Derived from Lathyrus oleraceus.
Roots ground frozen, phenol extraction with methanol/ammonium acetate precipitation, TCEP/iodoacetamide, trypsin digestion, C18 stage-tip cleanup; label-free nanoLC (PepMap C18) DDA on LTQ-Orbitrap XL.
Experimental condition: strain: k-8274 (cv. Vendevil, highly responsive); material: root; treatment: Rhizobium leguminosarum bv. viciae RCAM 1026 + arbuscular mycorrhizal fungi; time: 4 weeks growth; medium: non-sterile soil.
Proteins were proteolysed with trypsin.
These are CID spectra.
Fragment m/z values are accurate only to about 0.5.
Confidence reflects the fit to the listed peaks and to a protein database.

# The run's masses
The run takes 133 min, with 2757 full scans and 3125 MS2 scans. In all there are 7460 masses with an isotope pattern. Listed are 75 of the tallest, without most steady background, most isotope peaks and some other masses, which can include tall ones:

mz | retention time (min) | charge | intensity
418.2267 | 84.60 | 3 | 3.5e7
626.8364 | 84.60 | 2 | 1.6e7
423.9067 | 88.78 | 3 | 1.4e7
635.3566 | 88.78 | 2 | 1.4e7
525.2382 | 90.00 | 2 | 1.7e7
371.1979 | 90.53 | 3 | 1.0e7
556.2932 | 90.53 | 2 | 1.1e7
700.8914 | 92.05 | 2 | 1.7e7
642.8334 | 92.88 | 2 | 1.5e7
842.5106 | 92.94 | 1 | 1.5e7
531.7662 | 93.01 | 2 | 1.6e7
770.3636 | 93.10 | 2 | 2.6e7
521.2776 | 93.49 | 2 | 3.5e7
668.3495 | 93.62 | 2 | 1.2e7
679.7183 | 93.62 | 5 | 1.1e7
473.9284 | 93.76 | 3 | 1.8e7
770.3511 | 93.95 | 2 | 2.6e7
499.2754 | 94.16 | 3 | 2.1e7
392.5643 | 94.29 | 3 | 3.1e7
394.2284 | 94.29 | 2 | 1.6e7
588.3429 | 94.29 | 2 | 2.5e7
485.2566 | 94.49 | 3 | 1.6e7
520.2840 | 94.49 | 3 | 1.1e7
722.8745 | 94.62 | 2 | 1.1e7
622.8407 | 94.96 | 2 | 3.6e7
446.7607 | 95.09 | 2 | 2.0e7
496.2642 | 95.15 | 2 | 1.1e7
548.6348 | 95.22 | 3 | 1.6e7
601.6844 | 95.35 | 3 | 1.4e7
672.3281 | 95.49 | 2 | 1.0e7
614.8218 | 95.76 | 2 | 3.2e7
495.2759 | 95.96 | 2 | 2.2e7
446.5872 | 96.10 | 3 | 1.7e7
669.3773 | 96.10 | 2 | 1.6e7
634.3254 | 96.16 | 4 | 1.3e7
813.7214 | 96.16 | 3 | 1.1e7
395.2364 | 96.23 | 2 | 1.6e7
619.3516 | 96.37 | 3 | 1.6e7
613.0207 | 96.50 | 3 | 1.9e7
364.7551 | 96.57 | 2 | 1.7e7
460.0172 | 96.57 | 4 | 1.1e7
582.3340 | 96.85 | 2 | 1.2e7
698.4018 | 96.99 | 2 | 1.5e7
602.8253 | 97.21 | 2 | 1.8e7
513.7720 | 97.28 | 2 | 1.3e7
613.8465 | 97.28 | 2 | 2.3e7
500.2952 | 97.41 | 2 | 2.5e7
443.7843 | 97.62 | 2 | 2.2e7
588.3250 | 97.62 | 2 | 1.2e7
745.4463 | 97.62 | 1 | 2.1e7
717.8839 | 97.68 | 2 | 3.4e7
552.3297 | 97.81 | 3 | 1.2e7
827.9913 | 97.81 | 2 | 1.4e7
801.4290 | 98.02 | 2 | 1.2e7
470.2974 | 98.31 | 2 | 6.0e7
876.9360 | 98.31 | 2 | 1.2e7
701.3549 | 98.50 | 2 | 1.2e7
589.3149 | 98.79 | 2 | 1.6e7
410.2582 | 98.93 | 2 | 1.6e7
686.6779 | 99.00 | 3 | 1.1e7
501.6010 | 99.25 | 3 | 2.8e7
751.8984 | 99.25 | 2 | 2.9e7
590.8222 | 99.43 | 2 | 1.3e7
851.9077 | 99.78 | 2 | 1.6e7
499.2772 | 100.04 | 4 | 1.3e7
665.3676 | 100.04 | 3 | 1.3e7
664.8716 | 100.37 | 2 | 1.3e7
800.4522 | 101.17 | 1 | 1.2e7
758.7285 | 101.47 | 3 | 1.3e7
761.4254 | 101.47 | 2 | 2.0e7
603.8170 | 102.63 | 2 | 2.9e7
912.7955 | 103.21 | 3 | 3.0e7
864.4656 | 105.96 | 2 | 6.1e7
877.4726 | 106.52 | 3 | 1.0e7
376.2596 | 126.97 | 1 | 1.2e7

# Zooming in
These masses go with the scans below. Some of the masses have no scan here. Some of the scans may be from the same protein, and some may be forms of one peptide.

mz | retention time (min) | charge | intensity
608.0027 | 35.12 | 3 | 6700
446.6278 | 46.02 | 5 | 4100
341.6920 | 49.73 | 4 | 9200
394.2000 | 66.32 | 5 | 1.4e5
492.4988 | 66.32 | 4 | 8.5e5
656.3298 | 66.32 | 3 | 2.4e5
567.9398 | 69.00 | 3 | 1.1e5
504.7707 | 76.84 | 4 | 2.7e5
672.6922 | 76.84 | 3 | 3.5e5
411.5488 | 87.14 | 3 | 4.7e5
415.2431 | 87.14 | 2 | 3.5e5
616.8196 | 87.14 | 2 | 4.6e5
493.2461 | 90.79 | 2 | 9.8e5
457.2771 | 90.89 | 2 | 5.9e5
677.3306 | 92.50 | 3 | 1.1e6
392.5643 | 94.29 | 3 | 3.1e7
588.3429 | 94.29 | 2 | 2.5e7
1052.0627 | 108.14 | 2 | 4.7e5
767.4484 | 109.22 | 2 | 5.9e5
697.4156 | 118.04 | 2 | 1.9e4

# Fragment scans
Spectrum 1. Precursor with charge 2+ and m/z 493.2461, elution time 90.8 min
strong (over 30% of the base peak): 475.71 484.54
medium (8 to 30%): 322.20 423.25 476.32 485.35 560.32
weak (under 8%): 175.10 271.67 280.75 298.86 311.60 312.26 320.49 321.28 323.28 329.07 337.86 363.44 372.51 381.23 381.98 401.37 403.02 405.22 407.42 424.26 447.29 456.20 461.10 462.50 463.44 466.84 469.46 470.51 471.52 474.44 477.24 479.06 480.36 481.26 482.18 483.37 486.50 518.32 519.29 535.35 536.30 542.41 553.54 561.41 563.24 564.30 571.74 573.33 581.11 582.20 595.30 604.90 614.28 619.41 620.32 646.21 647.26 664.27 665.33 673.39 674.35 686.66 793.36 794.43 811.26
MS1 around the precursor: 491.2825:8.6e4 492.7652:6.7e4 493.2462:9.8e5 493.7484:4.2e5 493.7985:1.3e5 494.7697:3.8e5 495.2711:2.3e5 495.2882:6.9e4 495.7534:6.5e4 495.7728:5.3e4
Peak annotations:
y4++	280.75
y2	322.20
y5++	337.86
y6++	381.23
y3	423.25
y3 isotope	424.26
precursor-H2O++	484.54
a5	535.35
y4	560.32
y4 isotope	561.41
b5	563.24
b5 isotope	564.30
b6	664.27
b6 isotope	665.33
y5	674.35
b7-H2O	793.36
Putative peptide: (pyro)-QLSNHTFR [probable]

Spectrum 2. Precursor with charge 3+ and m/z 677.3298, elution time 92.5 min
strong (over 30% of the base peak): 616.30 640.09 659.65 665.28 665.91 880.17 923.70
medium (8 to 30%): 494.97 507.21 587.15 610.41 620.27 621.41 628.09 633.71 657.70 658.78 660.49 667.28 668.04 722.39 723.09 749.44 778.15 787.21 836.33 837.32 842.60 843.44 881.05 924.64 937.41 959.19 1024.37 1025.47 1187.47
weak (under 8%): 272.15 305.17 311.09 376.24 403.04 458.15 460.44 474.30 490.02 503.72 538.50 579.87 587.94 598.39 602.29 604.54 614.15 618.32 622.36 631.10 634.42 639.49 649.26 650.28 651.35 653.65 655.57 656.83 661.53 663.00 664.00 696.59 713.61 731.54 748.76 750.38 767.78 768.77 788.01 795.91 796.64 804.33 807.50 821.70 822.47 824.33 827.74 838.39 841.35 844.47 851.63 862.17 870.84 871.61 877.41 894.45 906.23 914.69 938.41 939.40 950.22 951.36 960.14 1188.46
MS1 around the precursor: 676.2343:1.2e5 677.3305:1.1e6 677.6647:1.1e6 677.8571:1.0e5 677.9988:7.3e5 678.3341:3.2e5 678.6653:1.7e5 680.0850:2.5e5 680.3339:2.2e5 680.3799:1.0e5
Peak annotations:
b3	272.15
y3	305.17
y4	376.24
b5	458.15
y5	507.21
b6	587.15
y6-H2O	602.29
y17+++	616.30
y6	620.27
y6 isotope	621.41
y12++	658.78
y13++	722.39
y7	749.44
y7 isotope	750.38
y14++	787.21
y8	836.33
y8 isotope	837.32
y15-H2O++	842.60
b8	843.44
b8 isotope	844.47
y16++	880.17
y17++	923.70
y9	937.41
y9 isotope	938.41
y18++	959.19
y10	1024.37
y10 isotope	1025.47
y11	1187.47
y11 isotope	1188.46
Putative peptide: (ac)-AASGEEKKYSTSELMASAK [secure]

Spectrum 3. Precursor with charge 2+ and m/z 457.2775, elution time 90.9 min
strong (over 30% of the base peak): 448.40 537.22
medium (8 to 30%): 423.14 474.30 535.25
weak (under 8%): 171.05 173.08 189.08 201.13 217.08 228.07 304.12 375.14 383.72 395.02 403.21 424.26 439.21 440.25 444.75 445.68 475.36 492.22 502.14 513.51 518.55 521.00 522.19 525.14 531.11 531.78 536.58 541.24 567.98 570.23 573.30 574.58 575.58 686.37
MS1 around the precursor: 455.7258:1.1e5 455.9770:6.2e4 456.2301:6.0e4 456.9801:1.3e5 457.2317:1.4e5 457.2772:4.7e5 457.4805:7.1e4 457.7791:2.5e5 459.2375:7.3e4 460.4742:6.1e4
Peak annotations:
y3	375.14
b4-NH3	423.14
b4-NH3 isotope	424.26
precursor-H2O++	448.40
y4	474.30
y4 isotope	475.36
b5-NH3	522.19
y5	573.30
y6	686.37
Putative peptide: QVLVVARE [probable]

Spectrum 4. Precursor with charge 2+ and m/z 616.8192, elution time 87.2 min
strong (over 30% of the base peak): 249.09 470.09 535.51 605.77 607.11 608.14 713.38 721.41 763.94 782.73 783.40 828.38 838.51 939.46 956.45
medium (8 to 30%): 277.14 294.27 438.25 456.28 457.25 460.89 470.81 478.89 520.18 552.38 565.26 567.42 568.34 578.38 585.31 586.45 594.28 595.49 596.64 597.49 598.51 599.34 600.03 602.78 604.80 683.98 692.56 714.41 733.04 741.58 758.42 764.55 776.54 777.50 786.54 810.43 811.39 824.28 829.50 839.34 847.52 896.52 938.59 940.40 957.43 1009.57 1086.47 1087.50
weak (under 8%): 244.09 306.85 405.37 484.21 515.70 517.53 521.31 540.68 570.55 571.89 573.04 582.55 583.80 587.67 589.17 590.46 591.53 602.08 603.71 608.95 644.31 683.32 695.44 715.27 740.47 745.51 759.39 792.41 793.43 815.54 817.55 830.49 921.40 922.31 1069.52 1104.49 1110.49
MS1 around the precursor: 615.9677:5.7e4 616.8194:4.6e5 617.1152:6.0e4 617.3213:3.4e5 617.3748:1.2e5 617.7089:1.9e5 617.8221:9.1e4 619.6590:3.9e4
Peak annotations:
a2	249.09
b2	277.14
y2	294.27
y3	457.25
y7++	478.89
b4	520.18
b4 isotope	521.31
y8++	535.51
y4	585.31
y4 isotope	586.45
precursor-H2O++	608.14
y5	713.38
y5 isotope	714.41
b6-H2O	758.42
y6	828.38
y6 isotope	829.50
b7-H2O	921.40
b7-NH3	922.31
b7	939.46
b7 isotope	940.40
y7	956.45
y7 isotope	957.43
b8	1086.47
b8 isotope	1087.50
Putative peptide: YLQDKQYFK [secure]

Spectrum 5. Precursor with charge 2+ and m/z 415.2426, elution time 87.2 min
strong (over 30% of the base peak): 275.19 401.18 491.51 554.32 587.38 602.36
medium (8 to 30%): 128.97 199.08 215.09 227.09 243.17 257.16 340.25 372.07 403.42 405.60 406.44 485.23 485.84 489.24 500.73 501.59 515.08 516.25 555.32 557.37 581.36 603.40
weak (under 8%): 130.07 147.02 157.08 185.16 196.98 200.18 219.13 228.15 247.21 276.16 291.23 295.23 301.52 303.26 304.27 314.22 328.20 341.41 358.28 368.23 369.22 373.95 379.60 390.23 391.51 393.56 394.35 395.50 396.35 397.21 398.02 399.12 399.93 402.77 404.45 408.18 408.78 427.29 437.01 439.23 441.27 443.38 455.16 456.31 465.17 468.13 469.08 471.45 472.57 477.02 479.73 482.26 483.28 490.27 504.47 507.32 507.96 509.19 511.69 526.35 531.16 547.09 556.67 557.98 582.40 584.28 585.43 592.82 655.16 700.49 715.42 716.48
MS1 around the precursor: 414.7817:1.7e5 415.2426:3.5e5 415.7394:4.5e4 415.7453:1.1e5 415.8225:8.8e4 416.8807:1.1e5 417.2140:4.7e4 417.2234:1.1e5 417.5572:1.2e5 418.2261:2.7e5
Peak annotations:
a2	215.09
b2	243.17
b3	314.22
y3	403.42
y3 isotope	404.45
precursor-H2O++	406.44
b4	427.29
y4	516.25
b5	526.35
y5	587.38
Putative peptide: LEAIVER [favoured]

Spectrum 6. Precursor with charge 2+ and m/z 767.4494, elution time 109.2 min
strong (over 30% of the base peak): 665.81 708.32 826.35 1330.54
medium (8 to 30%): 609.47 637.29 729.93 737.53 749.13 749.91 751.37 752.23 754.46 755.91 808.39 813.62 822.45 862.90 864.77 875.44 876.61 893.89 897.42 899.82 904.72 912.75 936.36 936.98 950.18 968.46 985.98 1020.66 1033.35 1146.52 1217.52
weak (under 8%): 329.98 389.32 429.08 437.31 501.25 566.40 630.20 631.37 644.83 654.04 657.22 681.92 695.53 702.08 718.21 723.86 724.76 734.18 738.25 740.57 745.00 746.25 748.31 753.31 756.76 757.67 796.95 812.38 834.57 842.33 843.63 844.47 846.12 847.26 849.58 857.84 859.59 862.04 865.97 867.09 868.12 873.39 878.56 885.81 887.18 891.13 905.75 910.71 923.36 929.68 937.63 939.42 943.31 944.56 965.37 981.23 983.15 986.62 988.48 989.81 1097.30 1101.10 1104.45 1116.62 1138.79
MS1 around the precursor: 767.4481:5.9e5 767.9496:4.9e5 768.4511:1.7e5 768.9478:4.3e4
Peak annotations:
b4	437.31
y5	501.25
y6	630.20
b6	637.29
b7	708.32
y8-H2O	808.39
y8	826.35
y9	897.42
y10	968.46
b10	1033.35
b11	1146.52
b12	1217.52
b13	1330.54
Putative peptide: IIPLEAAPVELAIQG [secure]

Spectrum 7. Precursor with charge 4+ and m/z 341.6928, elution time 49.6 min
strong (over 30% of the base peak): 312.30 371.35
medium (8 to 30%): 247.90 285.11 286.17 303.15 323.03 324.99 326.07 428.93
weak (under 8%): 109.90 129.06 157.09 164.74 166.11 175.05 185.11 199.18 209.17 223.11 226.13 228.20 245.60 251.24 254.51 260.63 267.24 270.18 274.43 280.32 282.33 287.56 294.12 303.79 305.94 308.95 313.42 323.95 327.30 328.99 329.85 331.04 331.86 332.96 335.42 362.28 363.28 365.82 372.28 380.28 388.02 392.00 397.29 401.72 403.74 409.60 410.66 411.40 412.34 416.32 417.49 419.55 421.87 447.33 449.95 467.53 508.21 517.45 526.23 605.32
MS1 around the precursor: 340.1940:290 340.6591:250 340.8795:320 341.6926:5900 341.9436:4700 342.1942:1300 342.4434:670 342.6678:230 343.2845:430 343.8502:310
Peak annotations:
y6+++	247.90
b2	251.24
y7+++	286.17
b5-H2O++	303.15
b5++	312.30
y5++ or y8-H2O+++	323.03
y2	331.04
y6++	371.35
y7++	428.93
b4	508.21
b9++	517.45
Putative peptide: HIEKDPALERR [secure]

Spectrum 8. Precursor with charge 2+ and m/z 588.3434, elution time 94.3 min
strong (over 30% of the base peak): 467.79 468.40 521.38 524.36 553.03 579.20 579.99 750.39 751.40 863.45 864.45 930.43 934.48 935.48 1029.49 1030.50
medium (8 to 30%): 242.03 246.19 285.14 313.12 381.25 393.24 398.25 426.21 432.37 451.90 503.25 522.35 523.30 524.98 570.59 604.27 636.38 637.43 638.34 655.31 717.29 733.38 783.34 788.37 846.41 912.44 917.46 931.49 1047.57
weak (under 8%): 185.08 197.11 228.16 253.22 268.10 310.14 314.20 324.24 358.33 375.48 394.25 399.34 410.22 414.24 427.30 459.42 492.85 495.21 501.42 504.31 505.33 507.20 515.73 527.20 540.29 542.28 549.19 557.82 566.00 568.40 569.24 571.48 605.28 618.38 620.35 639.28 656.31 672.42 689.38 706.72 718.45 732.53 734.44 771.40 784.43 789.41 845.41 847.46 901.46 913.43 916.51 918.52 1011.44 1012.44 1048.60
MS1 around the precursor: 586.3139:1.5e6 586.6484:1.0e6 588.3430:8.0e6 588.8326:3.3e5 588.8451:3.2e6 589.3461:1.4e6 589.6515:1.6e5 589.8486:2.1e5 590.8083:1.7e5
Peak annotations:
y2-H2O	228.16
b3	242.03
y2	246.19
a4	285.14
b4	313.12
y3	393.24
y3 isotope	394.25
a5	398.25
b5	426.21
b5 isotope	427.30
y7++	432.37
y8++	467.79
y4-H2O	503.25
y4	521.38
y4 isotope	522.35
y9++	524.36
b6	540.29
y10++	553.03
precursor-H2O++	579.20
y5-H2O	618.38
y5	636.38
b7-NH3	638.34
b7-NH3 isotope	639.28
b7	655.31
b7 isotope	656.31
y6-NH3	733.38
y6-NH3 isotope	734.44
y6	750.39
y6 isotope	751.40
b8	783.34
b8 isotope	784.43
y7-H2O	845.41
y7-NH3	846.41
y7-NH3 isotope	847.46
y7	863.45
y7 isotope	864.45
b9-H2O	912.44
y8-H2O	916.51
y8-NH3	917.46
y8-NH3 isotope	918.52
b9	930.43
b9 isotope	931.49
y8	934.48
y8 isotope	935.48
b10-H2O	1011.44
b10-NH3	1012.44
b10	1029.49
b10 isotope	1030.50
y9	1047.57
y9 isotope	1048.60
Putative peptide: AGIALNDKFVK [secure]

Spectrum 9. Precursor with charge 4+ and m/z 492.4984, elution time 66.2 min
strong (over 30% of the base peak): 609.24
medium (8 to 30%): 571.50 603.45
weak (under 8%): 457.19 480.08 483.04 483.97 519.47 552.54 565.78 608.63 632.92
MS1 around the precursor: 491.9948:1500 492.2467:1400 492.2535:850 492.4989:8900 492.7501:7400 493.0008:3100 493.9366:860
Peak annotations:
y14+++	552.54
y15+++	571.50
y16-NH3+++ or y16-H2O+++	603.45
y10++ or y16+++	609.24
y17+++	632.92
Putative peptide: AALGVHDSAYENHNKVNK [probable]

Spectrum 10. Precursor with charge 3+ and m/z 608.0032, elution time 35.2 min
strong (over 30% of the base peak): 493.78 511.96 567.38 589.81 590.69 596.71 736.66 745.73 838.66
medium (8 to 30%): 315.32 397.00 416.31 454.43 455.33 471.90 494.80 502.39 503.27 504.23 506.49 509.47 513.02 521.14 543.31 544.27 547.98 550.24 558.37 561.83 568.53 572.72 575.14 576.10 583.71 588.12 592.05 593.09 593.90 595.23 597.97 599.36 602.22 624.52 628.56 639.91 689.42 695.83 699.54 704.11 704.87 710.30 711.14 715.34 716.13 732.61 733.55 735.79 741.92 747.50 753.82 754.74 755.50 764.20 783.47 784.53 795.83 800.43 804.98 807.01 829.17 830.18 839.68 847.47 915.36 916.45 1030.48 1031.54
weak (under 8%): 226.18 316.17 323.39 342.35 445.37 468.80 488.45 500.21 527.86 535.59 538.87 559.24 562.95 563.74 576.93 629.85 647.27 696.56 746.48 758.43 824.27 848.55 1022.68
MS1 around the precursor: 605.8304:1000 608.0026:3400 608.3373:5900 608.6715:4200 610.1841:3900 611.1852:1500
Peak annotations:
y3	315.32
b3	342.35
b7++	397.00
y4	416.31
b8-H2O++	445.37
b8++	454.43
b9++	511.96
y5	544.27
b5	567.38
b5 isotope	568.53
b10++	576.10
precursor-H2O+++	602.22
y11++	628.56
b11++	639.91
b12++	704.11
b13++	754.74
y7	800.43
y14++	804.98
b15++	838.66
y8	915.36
y8 isotope	916.45
b9	1022.68
y9	1030.48
y9 isotope	1031.54
Putative peptide: GRKPKPKDDQQQTPAK [secure]

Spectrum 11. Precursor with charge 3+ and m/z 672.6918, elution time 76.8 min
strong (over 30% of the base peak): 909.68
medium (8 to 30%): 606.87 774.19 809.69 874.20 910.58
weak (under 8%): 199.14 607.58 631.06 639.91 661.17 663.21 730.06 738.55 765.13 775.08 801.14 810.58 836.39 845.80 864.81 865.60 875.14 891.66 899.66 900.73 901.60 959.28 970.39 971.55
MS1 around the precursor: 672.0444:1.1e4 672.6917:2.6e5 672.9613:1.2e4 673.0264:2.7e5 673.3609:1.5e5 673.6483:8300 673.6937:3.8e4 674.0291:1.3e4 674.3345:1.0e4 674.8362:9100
Peak annotations:
y18+++	606.87
y19+++	639.91
y15++	774.19
y16++	809.69
y17++	874.20
y18++	909.68
y19++	959.28
Putative peptide: VVAEAAQSGLGKESEVDKAK [probable]

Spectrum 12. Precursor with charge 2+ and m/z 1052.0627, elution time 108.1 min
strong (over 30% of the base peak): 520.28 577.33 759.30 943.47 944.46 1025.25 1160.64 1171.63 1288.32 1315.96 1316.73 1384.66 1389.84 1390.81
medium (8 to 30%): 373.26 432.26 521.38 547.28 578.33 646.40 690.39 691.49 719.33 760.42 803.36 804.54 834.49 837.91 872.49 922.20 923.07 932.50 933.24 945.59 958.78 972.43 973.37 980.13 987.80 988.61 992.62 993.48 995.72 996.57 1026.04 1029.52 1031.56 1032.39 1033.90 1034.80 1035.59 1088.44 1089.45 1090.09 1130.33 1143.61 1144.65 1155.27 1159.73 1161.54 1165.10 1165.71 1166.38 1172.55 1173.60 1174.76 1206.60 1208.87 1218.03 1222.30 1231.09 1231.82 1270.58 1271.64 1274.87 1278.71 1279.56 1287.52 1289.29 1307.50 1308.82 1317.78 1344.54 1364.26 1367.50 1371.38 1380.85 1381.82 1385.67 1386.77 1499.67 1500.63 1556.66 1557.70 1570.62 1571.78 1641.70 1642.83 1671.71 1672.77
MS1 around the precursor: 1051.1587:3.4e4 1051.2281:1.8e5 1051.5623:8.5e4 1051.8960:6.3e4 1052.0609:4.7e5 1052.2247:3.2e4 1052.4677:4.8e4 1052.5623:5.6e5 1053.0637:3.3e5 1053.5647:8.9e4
Peak annotations:
y4	432.26
y5	547.28
y11-H2O++	577.33
y6	646.40
b7	719.33
y7	759.30
y7 isotope	760.42
y8	872.49
b9	932.50
y9	943.47
y9 isotope	944.46
b11-NH3	1143.61
b11	1160.64
b11 isotope	1161.54
y11	1171.63
y11 isotope	1172.55
y12	1270.58
y12 isotope	1271.64
y13	1384.66
y13 isotope	1385.67
y14	1499.67
y14 isotope	1500.63
y16	1641.70
y16 isotope	1642.83
Putative peptide: KYGLAADNVLDALLVDAEGR [secure]

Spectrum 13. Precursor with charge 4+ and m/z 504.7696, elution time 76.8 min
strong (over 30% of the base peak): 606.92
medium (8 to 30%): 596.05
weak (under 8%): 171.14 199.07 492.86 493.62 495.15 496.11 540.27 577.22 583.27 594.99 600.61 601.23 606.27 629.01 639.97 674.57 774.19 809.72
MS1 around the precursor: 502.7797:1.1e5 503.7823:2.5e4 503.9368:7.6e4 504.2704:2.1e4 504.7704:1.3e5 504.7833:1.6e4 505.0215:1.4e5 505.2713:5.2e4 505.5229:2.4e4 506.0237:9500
Same neutral mass as scan 11, in a different charge state and at about the same time. Recurring here: scan 11's y16++, y18+++ and y19+++.
Peak annotations:
a2	171.14
b2	199.07
y16+++	540.27
y17+++	583.27
y18+++	606.92
y19+++	639.97
y16++	809.72
Putative peptide: VVAEAAQSGLGKESEVDKAK [probable]

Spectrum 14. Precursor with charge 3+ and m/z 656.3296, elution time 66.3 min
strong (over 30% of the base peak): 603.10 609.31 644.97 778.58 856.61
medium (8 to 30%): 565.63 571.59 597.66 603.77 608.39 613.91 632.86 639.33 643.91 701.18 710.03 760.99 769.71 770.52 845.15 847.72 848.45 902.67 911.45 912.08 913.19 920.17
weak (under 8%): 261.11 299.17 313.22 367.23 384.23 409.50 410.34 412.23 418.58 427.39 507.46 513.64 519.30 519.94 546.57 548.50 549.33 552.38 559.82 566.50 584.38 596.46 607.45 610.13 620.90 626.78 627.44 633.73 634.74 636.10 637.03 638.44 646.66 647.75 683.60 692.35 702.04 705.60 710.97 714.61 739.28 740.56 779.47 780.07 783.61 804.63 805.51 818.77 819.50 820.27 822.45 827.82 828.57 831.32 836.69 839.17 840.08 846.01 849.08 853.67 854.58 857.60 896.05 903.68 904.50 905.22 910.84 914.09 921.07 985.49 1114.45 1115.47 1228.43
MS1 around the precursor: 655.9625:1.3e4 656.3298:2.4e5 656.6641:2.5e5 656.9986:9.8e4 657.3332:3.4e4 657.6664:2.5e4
Peak annotations:
b4	313.22
b5	412.23
b6	549.33
y15+++	571.59
y5-H2O	584.38
y10++ or y16+++	609.31
y17+++	632.86
y12-H2O++ or y12-NH3++	701.18
y12++	710.03
y13-H2O++ or y13-NH3++	769.71
y13++	778.58
b9	822.45
b16-H2O++	845.15
y15++	856.61
y16++	913.19
b10	985.49
b11	1114.45
b11 isotope	1115.47
Putative peptide: AALGVHDSAYENHNKVNK [secure]

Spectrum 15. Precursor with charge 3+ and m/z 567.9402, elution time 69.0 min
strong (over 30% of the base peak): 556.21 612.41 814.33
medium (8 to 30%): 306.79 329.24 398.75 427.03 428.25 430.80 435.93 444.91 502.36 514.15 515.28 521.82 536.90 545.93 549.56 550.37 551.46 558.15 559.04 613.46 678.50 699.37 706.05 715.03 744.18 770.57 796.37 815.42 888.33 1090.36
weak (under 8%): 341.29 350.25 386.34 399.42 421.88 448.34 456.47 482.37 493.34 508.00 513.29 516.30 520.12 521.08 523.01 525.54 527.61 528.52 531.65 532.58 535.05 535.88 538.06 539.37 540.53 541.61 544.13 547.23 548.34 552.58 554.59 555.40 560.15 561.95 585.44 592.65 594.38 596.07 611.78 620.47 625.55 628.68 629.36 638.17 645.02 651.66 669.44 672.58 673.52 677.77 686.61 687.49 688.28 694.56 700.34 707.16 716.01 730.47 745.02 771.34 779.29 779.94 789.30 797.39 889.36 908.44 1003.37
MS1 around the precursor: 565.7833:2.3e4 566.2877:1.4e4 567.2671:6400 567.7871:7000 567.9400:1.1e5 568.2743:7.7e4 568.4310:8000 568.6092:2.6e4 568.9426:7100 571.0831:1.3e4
Peak annotations:
y6++	306.79
y3	329.24
y8-H2O++	398.75
y4	428.25
b9-H2O++	435.93
b9++	444.91
b10++	502.36
y5	515.28
y5 isotope	516.30
b11-H2O++	536.90
b11++	545.93
y6	612.41
y6 isotope	613.46
b14-H2O++	678.50
y7	699.37
y7 isotope	700.34
y14++	715.03
y15-H2O++	770.57
b8	789.30
y8	814.33
y8 isotope	815.42
b9	888.33
b9 isotope	889.36
b10	1003.37
b11	1090.36
Putative peptide: SGEGNDKTVDSPSVGPR [secure]

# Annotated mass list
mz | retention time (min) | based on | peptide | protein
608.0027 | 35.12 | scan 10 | GRKPKPKDDQQQTPAK | FVE
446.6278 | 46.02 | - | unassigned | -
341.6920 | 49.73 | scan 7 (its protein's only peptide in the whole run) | HIEKDPALERR | Uncharacterized protein (A0A9D4WQD5) (rests on one peptide)
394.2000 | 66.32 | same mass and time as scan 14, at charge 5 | AALGVHDSAYENHNKVNK | AS2
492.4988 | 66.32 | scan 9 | AALGVHDSAYENHNKVNK | AS2
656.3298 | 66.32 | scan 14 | AALGVHDSAYENHNKVNK | AS2
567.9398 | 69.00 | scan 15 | SGEGNDKTVDSPSVGPR | FVE
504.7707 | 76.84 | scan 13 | VVAEAAQSGLGKESEVDKAK | Nodulin-related protein 1 (A0A9D4VQ60)
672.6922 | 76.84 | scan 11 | VVAEAAQSGLGKESEVDKAK | Nodulin-related protein 1 (A0A9D4VQ60)
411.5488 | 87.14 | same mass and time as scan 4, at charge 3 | YLQDKQYFK | FAD-binding PCMH-type domain-containing protein (A0A9D4W9T6)
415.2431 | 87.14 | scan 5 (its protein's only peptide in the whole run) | LEAIVER (uncertain) | 26S proteasome non-ATPase regulatory subunit 1 homolog (A0A9D4ZTB4), if the peptide is right (rests on one peptide)
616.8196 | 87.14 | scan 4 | YLQDKQYFK | FAD-binding PCMH-type domain-containing protein (A0A9D4W9T6)
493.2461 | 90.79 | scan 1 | (pyro)-QLSNHTFR | AS2
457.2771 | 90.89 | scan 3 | QVLVVARE | Enoyl reductase (ER) domain-containing protein (A0A9D4XLA9)
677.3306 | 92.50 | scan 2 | (ac)-AASGEEKKYSTSELMASAK | Nodulin-related protein 1 (A0A9D4VQ60)
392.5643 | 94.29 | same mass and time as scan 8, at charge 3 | AGIALNDKFVK | GAPC1
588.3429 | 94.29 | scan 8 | AGIALNDKFVK | GAPC1
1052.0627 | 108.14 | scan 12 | KYGLAADNVLDALLVDAEGR | FAD-binding PCMH-type domain-containing protein (A0A9D4W9T6)
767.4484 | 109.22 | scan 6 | IIPLEAAPVELAIQG | AS2
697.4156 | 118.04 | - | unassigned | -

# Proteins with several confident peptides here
- Scans 1, 6, 9 and 14: 3 peptides of Asparagine synthetase, root [glutamine-hydrolyzing] (AS2, P19252). These scans cover residues 87-94, 545-562 and 569-583 of its 583 residues.
- Scans 2, 11 and 13: 2 peptides of Nodulin-related protein 1 (KIW84_073466, A0A9D4VQ60). These scans cover residues 2-40 of its 136 residues.
- Scans 4 and 12: 2 peptides of FAD-binding PCMH-type domain-containing protein (KIW84_063536, A0A9D4W9T6). These scans cover residues 199-218 and 370-378 of its 551 residues.
- Scans 10 and 15: 2 peptides of FVE (FVE, Q52ZH8). These scans cover residues 18-33 and 272-288 of its 515 residues.